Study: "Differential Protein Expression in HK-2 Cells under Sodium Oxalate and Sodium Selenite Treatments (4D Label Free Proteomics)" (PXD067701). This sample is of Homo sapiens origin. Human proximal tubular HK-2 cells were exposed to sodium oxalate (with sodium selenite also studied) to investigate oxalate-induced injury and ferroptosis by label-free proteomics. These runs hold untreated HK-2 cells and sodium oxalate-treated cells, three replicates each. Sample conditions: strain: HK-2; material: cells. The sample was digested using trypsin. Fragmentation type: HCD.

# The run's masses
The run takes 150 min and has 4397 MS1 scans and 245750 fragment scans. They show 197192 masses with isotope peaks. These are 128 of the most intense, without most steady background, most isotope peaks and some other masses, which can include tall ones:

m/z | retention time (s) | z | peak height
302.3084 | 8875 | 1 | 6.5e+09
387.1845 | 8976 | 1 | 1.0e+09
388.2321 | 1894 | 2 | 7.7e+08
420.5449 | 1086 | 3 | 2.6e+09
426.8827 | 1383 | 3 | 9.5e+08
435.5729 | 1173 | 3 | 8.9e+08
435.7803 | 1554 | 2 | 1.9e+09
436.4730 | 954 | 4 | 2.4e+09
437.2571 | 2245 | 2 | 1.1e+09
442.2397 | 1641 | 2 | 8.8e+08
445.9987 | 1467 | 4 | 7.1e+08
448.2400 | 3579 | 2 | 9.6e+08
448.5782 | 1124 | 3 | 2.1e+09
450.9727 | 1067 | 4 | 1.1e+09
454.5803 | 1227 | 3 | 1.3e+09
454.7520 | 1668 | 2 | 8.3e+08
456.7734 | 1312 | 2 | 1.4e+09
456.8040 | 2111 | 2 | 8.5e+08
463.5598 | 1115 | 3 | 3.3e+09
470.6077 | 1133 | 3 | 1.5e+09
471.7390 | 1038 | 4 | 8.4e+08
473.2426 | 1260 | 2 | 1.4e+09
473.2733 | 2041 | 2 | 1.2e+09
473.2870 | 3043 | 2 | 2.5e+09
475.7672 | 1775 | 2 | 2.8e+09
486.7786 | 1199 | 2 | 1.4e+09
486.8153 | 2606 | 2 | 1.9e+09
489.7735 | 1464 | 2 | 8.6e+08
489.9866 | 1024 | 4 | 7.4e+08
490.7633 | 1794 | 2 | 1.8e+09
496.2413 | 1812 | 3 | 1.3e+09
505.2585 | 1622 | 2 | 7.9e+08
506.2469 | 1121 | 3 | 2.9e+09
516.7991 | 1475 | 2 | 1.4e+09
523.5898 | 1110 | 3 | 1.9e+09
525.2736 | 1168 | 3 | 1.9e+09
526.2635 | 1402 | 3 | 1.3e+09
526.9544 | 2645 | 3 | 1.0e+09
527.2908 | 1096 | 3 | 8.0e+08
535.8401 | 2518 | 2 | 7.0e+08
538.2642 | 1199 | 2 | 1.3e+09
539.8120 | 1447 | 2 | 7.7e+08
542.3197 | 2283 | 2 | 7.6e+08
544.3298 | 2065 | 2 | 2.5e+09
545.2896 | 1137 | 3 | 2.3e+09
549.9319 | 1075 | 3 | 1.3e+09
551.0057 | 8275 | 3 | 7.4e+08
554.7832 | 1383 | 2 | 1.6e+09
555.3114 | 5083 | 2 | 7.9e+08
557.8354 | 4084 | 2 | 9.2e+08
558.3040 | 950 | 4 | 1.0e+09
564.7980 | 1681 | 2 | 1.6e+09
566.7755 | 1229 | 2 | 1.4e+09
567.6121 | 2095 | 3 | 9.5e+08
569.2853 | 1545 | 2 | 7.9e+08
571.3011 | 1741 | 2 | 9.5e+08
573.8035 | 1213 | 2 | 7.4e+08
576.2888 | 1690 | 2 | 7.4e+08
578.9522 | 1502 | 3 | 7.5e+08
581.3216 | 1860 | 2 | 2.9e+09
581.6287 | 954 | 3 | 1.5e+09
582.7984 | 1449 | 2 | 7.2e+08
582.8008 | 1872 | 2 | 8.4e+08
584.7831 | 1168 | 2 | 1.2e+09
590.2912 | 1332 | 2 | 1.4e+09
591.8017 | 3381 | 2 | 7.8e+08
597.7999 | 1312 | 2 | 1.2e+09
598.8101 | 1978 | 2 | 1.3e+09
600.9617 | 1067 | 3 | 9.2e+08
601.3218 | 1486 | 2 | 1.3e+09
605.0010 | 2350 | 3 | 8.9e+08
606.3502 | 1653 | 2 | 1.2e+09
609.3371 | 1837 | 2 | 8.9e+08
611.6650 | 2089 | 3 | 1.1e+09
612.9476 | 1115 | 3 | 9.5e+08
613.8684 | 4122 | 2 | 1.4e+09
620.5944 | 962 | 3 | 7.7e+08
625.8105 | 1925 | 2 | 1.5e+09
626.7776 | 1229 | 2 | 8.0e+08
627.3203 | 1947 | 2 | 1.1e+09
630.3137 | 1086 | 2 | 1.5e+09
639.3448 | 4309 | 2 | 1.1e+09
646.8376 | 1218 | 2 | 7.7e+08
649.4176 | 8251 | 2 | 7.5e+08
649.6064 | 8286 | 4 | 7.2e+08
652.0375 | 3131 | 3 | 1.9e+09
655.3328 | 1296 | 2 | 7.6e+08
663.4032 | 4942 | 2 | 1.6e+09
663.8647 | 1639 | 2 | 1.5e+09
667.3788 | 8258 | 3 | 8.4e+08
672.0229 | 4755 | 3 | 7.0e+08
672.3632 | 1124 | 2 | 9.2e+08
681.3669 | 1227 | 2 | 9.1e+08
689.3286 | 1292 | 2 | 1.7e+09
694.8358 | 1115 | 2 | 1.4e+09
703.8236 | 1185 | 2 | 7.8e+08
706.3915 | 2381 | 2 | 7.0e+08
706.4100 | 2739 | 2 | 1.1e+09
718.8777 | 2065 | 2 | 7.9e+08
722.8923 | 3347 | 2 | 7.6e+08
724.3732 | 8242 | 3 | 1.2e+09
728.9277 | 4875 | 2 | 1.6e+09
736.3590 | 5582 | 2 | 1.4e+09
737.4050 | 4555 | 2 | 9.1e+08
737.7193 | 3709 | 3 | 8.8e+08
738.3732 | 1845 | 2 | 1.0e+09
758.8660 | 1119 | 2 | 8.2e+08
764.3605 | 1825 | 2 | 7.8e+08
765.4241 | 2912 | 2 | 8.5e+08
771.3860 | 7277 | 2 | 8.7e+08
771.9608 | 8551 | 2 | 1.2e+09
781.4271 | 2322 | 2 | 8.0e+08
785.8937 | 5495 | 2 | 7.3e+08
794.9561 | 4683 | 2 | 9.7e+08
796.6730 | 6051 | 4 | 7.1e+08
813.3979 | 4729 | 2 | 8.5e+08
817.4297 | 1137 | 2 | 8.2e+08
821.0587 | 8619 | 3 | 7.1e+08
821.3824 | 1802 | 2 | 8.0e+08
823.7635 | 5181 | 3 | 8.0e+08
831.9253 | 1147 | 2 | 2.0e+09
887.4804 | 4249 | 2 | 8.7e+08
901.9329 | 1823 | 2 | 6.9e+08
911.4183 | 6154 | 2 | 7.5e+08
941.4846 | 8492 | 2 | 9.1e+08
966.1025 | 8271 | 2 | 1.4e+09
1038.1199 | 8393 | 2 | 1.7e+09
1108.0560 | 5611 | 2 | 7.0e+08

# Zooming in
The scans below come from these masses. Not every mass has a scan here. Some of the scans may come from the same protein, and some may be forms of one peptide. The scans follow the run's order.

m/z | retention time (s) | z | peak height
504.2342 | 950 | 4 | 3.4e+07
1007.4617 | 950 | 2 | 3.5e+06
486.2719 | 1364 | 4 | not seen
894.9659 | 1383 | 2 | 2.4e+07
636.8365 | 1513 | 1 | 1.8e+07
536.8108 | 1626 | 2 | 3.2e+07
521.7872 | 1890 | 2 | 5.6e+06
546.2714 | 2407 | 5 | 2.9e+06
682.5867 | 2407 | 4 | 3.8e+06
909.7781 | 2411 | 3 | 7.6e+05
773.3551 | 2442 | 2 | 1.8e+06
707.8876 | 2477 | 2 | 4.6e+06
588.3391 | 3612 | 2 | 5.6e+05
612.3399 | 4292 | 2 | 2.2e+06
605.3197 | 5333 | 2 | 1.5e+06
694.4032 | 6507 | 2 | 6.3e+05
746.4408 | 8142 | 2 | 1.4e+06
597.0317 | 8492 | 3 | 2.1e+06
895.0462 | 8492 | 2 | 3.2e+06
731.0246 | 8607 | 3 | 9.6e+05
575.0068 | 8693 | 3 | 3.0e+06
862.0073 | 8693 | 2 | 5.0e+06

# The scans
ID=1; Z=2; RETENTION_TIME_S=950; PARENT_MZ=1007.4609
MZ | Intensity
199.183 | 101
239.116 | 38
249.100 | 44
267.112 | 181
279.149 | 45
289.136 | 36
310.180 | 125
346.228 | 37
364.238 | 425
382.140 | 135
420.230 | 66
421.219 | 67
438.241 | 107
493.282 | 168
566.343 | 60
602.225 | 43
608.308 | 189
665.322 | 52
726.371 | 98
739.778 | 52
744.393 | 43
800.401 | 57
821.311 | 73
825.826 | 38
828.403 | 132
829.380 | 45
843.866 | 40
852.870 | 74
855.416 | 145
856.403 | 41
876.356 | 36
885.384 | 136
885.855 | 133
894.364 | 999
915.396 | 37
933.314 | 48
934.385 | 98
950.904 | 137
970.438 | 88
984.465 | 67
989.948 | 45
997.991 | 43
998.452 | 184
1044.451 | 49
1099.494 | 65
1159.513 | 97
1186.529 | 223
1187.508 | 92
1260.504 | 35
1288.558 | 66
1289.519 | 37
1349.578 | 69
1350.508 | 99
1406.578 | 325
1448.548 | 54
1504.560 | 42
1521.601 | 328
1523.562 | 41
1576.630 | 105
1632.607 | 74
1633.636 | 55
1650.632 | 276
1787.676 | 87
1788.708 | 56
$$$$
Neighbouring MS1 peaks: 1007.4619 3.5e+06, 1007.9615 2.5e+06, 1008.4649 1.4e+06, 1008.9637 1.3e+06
Best match: IIHEDGYSEDEC[Carbamidomethyl]KQYK (prob. 99%)
Labelled peaks:
y(14)^2+ 894.36
b(3) 364.24
y(12) 1521.60
y(11) 1406.58
y(13) 1650.63
y(9) 1186.53
b(5) 608.31
precursor-18^2+ 998.45
internal-HE 267.11
b(4) 493.28
y(6) 855.42
y(15)^2+ 950.90
internal-HED 382.14
y(14)-17^2+ 885.86
b(7) 828.40
y(2) 310.18
y(3) 438.24
b(13) 1576.63
a(2) 199.18
y(5) 726.37
b(15)^2+ 934.39
b(10) 1159.51
y(7) 970.44
b(14)^2+ 852.87
y(10) 1349.58
y(3)-17 421.22
b(11) 1288.56
y(3)-18 420.23
y(8) 1099.49
y(4) 566.34
a(7) 800.40
y(13)-17 1633.64
b(12) 1448.55
b(6) 665.32
b(9) 1044.45
internal-HE-18 249.10
y(12)-17 1504.56
b(14)-18^2+ 843.87
y(13)^2+ 825.83
internal-HE-28 239.12
b(3)-18 346.23
internal-C[Carbamidomethyl]K 289.14

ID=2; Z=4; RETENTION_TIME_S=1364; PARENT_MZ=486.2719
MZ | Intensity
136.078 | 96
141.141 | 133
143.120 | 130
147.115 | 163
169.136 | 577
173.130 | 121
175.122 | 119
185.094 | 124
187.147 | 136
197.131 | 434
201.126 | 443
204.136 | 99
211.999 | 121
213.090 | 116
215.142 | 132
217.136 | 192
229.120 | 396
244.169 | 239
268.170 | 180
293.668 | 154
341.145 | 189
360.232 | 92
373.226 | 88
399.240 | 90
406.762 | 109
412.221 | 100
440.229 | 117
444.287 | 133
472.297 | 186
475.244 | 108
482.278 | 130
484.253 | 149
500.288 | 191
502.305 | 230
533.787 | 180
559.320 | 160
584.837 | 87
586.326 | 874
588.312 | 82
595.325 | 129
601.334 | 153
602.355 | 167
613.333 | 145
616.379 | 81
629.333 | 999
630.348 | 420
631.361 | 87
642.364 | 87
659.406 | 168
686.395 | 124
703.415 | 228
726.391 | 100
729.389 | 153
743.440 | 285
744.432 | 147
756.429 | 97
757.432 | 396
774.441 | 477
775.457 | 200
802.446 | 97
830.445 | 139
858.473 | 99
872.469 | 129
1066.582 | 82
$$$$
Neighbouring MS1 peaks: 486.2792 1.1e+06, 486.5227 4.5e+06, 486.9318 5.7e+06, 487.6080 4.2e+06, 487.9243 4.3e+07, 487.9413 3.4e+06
Best match: VKHEVSGETVVFQGGALGK (prob. 90%)
Labelled peaks:
y(6) 502.31
b(10)^2+ 533.79
y(1) 147.12
b(9)^2+ 484.25
y(7)-17 613.33
b(9)-18^2+ 475.24
y(2) 204.14
b(10) 1066.58

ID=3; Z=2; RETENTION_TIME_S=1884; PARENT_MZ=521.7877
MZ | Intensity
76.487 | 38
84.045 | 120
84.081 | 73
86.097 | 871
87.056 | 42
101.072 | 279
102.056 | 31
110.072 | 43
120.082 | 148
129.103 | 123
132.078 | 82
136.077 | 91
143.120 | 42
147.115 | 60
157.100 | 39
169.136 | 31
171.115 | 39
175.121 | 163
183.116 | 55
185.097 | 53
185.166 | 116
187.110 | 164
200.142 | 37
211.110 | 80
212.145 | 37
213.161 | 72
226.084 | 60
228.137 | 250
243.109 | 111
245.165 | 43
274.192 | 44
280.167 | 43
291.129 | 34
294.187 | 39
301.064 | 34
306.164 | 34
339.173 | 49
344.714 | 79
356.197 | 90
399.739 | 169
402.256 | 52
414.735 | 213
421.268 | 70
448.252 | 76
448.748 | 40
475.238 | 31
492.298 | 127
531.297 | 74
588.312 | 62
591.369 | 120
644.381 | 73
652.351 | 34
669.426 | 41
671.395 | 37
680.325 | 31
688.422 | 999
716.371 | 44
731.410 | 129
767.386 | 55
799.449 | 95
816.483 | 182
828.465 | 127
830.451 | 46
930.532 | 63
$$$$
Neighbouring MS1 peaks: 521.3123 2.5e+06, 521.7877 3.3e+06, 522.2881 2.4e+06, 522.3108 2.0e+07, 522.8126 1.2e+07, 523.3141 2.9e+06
Best match: DVPSLEGAVR (prob. 99%)
Labelled peaks:
immonium L/I 86.10
internal-GAV 228.14
y(8)^2+ 414.74
a(2) 187.11
y(1) 175.12
y(7) 731.41
y(8) 828.47
immonium E-18 84.05
y(5) 531.30
y(6) 644.38
y(4) 402.26
y(2) 274.19
immonium E 102.06
b(7)-18 680.33

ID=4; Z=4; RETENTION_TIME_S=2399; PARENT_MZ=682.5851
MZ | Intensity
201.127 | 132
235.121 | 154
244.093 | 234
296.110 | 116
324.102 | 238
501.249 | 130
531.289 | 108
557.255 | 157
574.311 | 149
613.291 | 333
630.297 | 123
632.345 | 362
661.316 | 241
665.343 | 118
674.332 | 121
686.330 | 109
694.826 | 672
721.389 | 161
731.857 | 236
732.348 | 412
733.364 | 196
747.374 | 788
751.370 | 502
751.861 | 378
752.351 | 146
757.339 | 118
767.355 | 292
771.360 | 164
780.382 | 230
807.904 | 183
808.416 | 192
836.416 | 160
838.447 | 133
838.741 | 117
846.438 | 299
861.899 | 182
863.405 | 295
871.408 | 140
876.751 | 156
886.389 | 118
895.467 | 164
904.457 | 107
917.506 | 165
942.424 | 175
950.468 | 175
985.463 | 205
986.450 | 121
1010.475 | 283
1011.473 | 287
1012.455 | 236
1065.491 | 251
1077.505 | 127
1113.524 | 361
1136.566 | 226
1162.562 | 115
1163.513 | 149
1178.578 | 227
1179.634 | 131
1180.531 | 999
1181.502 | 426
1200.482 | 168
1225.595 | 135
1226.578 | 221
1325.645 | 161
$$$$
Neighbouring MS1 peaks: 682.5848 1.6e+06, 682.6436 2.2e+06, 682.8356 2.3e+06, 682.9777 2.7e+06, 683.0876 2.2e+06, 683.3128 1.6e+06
Best match: VDERPC[Carbamidomethyl]IDQLLYSQDKHEYYR (prob. 99%)
Labelled peaks:
y(10)^2+ 694.83
y(11)^2+ 751.37
b(12)^2+ 751.86
b(9) 1113.52
y(9)^2+ 613.29
y(13)-17^2+ 863.41
y(5) 767.36
y(7) isotope 1011.47
y(7) 1010.48
b(10) 1226.58
b(8) 985.46
y(12)^2+ 807.90
y(6) 895.47
b(9)^2+ 557.26
y(20)^3+ 876.75
y(3) 501.25
y(4) 630.30
b(6) 757.34

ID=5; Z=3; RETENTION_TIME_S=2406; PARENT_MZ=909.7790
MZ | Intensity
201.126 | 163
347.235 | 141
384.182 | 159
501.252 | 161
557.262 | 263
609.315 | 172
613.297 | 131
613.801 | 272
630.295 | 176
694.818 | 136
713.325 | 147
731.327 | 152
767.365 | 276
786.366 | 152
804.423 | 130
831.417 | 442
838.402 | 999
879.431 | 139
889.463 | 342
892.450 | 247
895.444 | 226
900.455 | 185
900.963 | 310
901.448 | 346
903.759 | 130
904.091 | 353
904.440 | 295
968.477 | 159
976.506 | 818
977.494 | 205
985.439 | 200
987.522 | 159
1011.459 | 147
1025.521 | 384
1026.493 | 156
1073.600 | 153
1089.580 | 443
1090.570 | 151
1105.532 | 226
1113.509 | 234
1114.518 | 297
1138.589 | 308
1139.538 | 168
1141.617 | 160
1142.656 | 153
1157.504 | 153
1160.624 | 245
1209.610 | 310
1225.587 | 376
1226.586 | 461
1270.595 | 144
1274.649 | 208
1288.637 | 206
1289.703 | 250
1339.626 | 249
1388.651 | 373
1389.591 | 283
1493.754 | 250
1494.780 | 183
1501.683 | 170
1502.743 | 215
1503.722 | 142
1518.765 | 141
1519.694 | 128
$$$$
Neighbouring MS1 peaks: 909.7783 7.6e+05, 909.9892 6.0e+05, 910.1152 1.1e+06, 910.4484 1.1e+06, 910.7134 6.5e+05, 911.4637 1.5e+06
The same neutral mass as scan 4, at another charge and at about the same time. Shared peaks include that scan's b(9), b(9)^2+, b(10), y(3), y(4), y(5), y(9)^2+ and y(10)^2+.
Best match: VDERPC[Carbamidomethyl]IDQLLYSQDKHEYYR (prob. 99%)
Labelled peaks:
y(19)^3+ 838.40
b(10) 1226.59
y(9) 1225.59
y(10) 1388.65
precursor-17^3+ 904.09
y(17)^2+ 1114.52
y(5) 767.37
b(10)^2+ 613.80
b(9)^2+ 557.26
b(9) 1113.51
y(6) 895.44
b(18)-17^2+ 1105.53
b(12) 1502.74
y(15)-17^2+ 977.49
b(8) 985.44
y(4) 630.30
y(11) 1501.68
y(3) 501.25
y(5)^2+ 384.18
b(13)-18^2+ 786.37
y(10)^2+ 694.82
y(9)^2+ 613.30
precursor-18^3+ 903.76

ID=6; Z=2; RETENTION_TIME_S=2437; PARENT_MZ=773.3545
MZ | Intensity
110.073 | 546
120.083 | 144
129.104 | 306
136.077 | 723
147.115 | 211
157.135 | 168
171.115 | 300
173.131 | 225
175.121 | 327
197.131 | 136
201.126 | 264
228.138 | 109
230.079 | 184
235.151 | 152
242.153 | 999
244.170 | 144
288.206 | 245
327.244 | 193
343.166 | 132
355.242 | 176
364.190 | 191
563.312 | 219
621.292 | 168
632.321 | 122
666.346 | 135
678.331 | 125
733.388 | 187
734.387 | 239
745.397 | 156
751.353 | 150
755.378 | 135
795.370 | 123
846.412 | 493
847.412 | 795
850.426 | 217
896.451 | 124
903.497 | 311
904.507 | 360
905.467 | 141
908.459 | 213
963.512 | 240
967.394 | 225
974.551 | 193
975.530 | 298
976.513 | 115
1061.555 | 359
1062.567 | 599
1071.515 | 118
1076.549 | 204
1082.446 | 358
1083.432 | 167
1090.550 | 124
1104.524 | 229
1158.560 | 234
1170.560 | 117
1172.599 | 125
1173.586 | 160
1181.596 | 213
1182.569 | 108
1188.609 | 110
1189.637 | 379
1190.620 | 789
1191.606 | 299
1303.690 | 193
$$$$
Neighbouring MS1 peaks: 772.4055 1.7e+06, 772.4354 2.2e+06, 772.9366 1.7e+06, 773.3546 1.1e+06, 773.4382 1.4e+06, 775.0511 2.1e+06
Best match: NDSASYYLNDLDR (prob. 75%); something unlisted (prob. 25%)
Labelled peaks:
immonium Y 136.08
y(1) 175.12
y(9) 1158.56
y(7) 908.46
y(6)-18^2+ 364.19
b(2) 230.08
y(6) 745.40
y(8) 1071.52

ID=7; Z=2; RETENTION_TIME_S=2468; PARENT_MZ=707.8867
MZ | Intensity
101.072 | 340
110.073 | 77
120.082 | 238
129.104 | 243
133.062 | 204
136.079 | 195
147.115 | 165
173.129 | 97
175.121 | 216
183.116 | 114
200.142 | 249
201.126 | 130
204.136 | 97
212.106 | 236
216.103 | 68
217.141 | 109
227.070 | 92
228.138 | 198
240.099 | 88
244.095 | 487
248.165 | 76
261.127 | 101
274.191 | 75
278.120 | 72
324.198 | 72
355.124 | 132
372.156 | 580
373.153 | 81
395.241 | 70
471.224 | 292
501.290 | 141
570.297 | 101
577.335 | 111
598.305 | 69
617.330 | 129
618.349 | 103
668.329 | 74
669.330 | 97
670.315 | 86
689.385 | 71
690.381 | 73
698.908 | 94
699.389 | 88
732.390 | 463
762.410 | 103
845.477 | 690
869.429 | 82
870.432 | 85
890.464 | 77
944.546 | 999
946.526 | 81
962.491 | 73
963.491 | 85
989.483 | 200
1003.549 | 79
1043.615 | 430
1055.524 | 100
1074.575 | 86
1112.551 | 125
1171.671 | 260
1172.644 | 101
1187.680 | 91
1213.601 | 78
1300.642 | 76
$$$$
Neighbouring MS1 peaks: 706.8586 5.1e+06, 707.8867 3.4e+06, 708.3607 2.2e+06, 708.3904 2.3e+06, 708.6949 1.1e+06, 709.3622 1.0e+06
Best match: DQQVVINC[Carbamidomethyl]AIVR (prob. 99%)
Labelled peaks:
y(8) 944.55
y(7) 845.48
b(3) 372.16
b(2) 244.10
y(6) 732.39
y(9) 1043.62
immonium Q 101.07
b(4) 471.22
y(10) 1171.67
internal-QV-28 200.14
y(1) 175.12
internal-QV 228.14
y(5) 618.35
b(5) 570.30
b(2)-17 227.07
y(2) 274.19
a(2) 216.10

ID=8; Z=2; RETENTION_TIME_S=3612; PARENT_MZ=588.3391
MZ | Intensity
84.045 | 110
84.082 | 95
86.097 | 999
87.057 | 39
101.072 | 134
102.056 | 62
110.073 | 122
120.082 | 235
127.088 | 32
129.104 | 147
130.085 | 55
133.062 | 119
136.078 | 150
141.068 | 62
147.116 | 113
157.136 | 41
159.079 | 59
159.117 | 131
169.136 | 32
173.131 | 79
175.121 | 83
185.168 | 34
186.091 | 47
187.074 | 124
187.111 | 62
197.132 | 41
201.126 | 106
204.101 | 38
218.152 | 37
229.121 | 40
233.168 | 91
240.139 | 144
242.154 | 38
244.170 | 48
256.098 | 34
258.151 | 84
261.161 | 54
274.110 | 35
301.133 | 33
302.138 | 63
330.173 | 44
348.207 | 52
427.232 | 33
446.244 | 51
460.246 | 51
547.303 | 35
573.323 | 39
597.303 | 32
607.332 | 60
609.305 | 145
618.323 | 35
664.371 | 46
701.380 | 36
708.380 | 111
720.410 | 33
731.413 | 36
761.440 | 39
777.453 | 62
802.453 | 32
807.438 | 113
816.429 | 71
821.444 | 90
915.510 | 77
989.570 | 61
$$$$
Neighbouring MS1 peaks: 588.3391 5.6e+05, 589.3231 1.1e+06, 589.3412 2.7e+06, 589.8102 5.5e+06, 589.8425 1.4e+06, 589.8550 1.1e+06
Best match: unknown

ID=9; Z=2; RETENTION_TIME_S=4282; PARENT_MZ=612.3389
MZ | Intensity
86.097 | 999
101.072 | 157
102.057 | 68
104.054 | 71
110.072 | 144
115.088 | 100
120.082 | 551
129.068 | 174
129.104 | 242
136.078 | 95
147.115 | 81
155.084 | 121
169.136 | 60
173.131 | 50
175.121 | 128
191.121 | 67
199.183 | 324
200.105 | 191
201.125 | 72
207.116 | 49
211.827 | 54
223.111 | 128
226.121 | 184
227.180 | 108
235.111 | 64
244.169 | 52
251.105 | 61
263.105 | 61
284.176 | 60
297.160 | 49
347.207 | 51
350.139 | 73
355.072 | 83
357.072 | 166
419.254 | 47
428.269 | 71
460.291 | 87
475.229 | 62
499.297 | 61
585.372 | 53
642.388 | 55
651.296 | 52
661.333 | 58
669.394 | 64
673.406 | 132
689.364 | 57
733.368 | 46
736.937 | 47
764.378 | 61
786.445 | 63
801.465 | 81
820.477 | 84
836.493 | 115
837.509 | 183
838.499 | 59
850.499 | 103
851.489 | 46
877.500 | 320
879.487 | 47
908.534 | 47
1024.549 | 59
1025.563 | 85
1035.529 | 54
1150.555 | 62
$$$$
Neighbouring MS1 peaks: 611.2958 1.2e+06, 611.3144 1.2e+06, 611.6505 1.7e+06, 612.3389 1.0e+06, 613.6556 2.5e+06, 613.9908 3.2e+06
Best match: GAAFGFNVIATR (prob. 99%)
Labelled peaks:
immonium L/I 86.10
immonium F 120.08
y(8) 877.50
b(3) 200.11
b(2) 129.07
a(2) 101.07
y(6) 673.41
y(1) 175.12
y(4) 460.29
y(7) 820.48
b(8) 764.38
y(3) 347.21

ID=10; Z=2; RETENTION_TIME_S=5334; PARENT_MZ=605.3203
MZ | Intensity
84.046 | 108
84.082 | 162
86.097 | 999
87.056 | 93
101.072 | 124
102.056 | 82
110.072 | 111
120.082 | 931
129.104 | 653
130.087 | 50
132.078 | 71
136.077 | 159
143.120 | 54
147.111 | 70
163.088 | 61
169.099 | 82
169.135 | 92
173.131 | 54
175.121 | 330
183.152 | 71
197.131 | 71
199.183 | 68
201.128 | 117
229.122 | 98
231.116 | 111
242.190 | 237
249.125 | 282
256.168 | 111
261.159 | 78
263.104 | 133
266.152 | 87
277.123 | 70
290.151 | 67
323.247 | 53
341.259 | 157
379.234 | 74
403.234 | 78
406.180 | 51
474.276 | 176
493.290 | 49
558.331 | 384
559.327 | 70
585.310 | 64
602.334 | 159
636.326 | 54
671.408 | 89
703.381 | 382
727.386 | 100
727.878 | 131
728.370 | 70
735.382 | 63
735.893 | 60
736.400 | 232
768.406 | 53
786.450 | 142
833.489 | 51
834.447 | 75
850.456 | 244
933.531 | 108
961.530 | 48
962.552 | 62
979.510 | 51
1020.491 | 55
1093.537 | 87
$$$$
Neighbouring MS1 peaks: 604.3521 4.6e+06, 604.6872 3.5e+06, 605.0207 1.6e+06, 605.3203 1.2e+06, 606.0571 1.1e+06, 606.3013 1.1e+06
Best match: EFFDLPSLNK (prob. 90%)
Labelled peaks:
immonium L/I 86.10
immonium F 120.08
y(1)-18 129.10
y(5) 558.33
a(2) 249.13
immonium K-17 84.08
y(7) 786.45
immonium E-18 84.05
y(8) 933.53
immonium N 87.06
y(6) 671.41
a(1) 102.06
y(2) 261.16
b(2) 277.12
y(1) 147.11
b(3)-18 406.18
y(1)-17 130.09

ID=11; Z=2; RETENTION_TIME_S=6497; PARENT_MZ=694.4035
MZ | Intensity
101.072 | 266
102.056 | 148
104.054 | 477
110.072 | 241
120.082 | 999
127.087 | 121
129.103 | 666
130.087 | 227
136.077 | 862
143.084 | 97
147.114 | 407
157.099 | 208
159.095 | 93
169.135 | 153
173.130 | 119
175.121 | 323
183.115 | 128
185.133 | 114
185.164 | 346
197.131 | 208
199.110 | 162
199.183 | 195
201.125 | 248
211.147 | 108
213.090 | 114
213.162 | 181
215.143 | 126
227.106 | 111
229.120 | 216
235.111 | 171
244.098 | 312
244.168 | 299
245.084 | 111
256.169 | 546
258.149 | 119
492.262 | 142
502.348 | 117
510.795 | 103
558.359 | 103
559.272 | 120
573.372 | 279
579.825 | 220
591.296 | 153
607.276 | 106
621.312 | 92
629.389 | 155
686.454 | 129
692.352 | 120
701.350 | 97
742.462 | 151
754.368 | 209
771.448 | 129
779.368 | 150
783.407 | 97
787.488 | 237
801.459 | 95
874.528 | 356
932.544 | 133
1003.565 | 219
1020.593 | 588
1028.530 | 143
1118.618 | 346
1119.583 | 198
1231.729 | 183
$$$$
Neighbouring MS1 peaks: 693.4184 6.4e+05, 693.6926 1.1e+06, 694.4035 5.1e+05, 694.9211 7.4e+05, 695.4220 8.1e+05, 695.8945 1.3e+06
Best match: GVLDESTIATILR (prob. 99%)
Labelled peaks:
a(2) 129.10
y(8) 874.53
y(10) 1118.62
y(1) 175.12
y(5) 573.37
y(9) 1003.57
b(2) 157.10
immonium E 102.06
y(6) 686.45

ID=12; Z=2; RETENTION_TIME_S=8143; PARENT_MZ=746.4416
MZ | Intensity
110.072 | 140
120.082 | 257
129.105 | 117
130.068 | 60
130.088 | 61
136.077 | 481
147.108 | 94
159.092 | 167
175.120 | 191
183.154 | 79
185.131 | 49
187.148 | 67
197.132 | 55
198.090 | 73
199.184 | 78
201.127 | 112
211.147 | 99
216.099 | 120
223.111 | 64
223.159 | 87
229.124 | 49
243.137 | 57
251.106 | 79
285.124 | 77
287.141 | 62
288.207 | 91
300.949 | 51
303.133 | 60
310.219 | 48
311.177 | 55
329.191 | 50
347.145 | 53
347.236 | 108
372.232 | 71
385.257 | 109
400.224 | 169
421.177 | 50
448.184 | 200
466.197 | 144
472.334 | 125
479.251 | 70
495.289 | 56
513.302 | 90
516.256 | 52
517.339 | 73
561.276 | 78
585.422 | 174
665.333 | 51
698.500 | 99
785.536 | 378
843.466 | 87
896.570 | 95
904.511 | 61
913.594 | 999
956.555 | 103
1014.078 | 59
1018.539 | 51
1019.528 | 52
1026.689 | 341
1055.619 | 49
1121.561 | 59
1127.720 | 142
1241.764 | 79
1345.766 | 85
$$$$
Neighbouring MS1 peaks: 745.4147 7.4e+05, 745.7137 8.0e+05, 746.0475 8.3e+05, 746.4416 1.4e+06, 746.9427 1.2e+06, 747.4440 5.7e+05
Best match: YSNTIQSIIAIIR (prob. 99%)
Labelled peaks:
y(8) 913.59
immonium Y 136.08
y(7) 785.54
y(9) 1026.69
b(4)-18 448.18
y(1) 175.12
y(5) 585.42
b(4) 466.20
y(10) 1127.72
y(4) 472.33
internal-NT 216.10
internal-SI 201.13
y(6) 698.50
y(8)-17 896.57
y(2) 288.21
y(11) 1241.76
b(2) 251.11
b(5)-18 561.28
internal-SNT-18 285.12
internal-NT-18 198.09
a(2) 223.11
internal-SNT 303.13
b(3)-18 347.15
internal-IA 185.13

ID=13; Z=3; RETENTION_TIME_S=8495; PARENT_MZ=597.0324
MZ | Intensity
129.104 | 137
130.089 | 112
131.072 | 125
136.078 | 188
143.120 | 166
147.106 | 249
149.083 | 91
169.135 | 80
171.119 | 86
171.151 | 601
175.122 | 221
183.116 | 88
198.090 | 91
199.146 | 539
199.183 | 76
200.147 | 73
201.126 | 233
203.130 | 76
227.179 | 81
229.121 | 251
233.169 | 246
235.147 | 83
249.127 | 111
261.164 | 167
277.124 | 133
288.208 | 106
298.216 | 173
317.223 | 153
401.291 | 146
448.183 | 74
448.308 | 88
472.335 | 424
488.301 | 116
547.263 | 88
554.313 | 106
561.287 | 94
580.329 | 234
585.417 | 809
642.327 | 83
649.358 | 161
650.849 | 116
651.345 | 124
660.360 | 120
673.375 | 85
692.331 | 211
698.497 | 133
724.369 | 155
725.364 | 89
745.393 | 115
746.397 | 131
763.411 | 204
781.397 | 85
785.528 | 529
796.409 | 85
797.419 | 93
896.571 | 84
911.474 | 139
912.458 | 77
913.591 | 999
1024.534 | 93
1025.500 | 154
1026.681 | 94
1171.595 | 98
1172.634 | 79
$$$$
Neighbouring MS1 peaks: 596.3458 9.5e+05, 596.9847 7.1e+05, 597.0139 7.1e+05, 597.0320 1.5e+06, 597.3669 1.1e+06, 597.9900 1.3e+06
Relative to scan 12, the neutral mass is about 297.21 Da heavier. The peaks in common include scan 12's y(1), y(2), y(4), y(5), y(6), y(7), y(8) and y(9). Shifted by that mass: scan 12's b(4) to 763.41 (b(7) here).
Best match: VVVYSNTIQSIIAIIR (prob. 99%)
Labelled peaks:
y(8) 913.59
y(5) 585.42
a(2) 171.15
b(2) 199.15
y(7) 785.53
y(4) 472.34
internal-SI 201.13
y(1) 175.12
b(7) 763.41
immonium Y 136.08
b(3) 298.22
y(3) 401.29
y(6) 698.50
b(7)-18 745.39
y(2) 288.21
y(9) 1026.68
internal-SI-18 183.12
y(8)-17 896.57
internal-II 227.18
internal-II-28 199.18
b(2) isotope 200.15

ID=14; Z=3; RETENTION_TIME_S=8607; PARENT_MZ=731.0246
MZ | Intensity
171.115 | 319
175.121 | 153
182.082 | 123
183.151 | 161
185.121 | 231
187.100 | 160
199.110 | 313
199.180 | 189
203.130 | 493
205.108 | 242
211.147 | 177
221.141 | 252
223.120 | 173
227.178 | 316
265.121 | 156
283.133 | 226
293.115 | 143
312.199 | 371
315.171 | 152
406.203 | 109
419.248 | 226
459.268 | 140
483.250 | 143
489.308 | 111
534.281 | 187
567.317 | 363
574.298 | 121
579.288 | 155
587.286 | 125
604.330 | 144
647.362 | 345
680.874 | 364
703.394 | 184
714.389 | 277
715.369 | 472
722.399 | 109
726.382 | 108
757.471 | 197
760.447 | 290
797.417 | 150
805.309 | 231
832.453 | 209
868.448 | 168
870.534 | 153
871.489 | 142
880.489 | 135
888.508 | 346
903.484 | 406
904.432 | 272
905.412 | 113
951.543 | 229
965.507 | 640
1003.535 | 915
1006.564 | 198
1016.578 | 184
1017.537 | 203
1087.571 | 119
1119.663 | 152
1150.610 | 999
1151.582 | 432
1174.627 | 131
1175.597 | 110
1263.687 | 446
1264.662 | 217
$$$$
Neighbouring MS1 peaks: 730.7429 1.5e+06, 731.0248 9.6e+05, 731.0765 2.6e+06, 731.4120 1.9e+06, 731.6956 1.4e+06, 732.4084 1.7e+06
Best match: EYIIEGFENMPAAFMGMLK (prob. 90%)
Labelled peaks:
y(9) 965.51
y(8) 868.45
a(2) 265.12
y(5) 579.29
y(7) 797.42
y(9)^2+ 483.25
b(2) 293.12
b(3) 406.20
y(6) 726.38

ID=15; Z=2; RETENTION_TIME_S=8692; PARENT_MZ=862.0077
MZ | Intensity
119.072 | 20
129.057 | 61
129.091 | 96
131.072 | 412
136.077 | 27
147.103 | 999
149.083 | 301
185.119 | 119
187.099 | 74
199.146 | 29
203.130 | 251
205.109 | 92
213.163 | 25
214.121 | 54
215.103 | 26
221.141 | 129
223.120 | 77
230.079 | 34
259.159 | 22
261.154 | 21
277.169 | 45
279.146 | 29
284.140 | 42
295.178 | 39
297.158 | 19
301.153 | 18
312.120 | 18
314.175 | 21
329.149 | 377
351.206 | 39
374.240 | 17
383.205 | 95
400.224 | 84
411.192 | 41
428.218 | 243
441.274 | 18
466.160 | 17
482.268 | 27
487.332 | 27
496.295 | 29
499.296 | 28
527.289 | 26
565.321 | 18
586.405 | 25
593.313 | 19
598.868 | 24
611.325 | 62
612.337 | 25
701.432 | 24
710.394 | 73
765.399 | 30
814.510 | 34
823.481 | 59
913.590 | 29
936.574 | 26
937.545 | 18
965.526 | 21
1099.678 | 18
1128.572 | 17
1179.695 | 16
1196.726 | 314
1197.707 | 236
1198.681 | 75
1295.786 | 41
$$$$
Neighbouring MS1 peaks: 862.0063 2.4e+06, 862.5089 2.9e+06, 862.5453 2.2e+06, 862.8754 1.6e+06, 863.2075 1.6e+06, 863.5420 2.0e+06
Best match: VNDVVPWVLDVILNK (prob. 99%)
Labelled peaks:
b(3) 329.15
y(10) 1196.73
b(4) 428.22
a(4) 400.22
internal-PWVLDV 710.39
internal-PWVLD 611.33
b(2) 214.12
y(11) 1295.79
b(4)-17 411.19
y(7) 814.51
internal-PWVL 496.30
y(8) 913.59
a(5) 499.30
y(4) 487.33
b(5) 527.29
y(5) 586.41
y(6) 701.43
y(10)^2+ 598.87
internal-DVV 314.18
y(2) 261.15
internal-LDVI 441.27
y(9) 1099.68
b(3)-17 312.12
a(3) 301.15
y(3) 374.24
y(10)-17 1179.70

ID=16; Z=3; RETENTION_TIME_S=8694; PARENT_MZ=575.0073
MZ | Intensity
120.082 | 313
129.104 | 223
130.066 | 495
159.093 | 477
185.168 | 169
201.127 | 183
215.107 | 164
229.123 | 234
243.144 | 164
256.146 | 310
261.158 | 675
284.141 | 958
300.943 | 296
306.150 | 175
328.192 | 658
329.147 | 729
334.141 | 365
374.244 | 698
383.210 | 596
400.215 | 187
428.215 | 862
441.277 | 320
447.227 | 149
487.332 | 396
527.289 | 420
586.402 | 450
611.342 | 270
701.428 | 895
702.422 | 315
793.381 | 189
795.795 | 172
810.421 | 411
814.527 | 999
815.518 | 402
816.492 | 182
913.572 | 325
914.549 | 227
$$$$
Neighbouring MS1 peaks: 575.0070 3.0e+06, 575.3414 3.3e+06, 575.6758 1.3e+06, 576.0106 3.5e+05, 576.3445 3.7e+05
The same neutral mass as scan 15, in a different charge state and at about the same time. The peaks in common include that scan's b(5), y(2), y(3), y(4), y(5), y(6), y(7) and y(8).
Best match: VNDVVPWVLDVILNK (prob. 99%)
Labelled peaks:
y(7) 814.53
internal-PW 284.14
y(6) 701.43
b(4) 428.22
b(3) 329.15
y(3) 374.24
y(2) 261.16
internal-VLD 328.19
internal-VPW 383.21
immonium W 159.09
y(5) 586.40
b(5) 527.29
b(7) 810.42
y(4) 487.33
y(8) 913.57
internal-LDVI 441.28
internal-PW-28 256.15
internal-LD 229.12
y(1)-18 129.10
b(7)-17 793.38
internal-LD-28 201.13
internal-DV 215.11

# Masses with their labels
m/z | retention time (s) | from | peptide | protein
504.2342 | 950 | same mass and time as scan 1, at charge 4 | IIHEDGYSEDEC[Carbamidomethyl]KQYK | GNAI3
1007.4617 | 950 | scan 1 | IIHEDGYSEDEC[Carbamidomethyl]KQYK | GNAI3
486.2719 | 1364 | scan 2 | VKHEVSGETVVFQGGALGK | ECPAS
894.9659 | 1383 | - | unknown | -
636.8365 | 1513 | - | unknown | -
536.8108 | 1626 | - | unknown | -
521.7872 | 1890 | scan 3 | DVPSLEGAVR | POFUT2
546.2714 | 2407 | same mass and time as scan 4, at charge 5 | VDERPC[Carbamidomethyl]IDQLLYSQDKHEYYR | POFUT2
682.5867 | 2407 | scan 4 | VDERPC[Carbamidomethyl]IDQLLYSQDKHEYYR | POFUT2
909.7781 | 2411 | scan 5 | VDERPC[Carbamidomethyl]IDQLLYSQDKHEYYR | POFUT2
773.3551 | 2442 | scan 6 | NDSASYYLNDLDR (uncertain) | GNAI3, if the peptide is right
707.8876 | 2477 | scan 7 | DQQVVINC[Carbamidomethyl]AIVR | VASP
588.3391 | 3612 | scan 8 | unknown | -
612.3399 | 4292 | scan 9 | GAAFGFNVIATR | ECPAS
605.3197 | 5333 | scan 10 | EFFDLPSLNK | POFUT2
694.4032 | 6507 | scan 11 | GVLDESTIATILR | OXSR1
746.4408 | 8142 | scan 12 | YSNTIQSIIAIIR | GNAI3 (or a close relative)
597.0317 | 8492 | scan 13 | VVVYSNTIQSIIAIIR | GNAI3
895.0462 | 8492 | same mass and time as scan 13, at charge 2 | VVVYSNTIQSIIAIIR | GNAI3
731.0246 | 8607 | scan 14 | EYIIEGFENMPAAFMGMLK | PTGR1
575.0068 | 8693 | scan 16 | VNDVVPWVLDVILNK | ECPAS
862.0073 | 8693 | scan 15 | VNDVVPWVLDVILNK | ECPAS

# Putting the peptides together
- Scans 1, 12 and 13: 3 peptides of Guanine nucleotide-binding protein G(i) subunit alpha-3 (GNAI3, P08754). These scans cover residues 55-86 of its 354 residues. 1 of the peptides could also come from a close relative. Scan 6 may belong here too.
- Scans 2, 9, 15 and 16: 3 peptides of Proteasome adapter and scaffold protein ECM29 (ECPAS, Q5VYK3). These scans cover residues 935-949, 1038-1056 and 1100-1111 of its 1845 residues.
- Scans 3, 4, 5 and 10: 3 peptides of GDP-fucose protein O-fucosyltransferase 2 (POFUT2, Q9Y2G5). These scans cover residues 106-115, 156-176 and 305-314 of its 429 residues.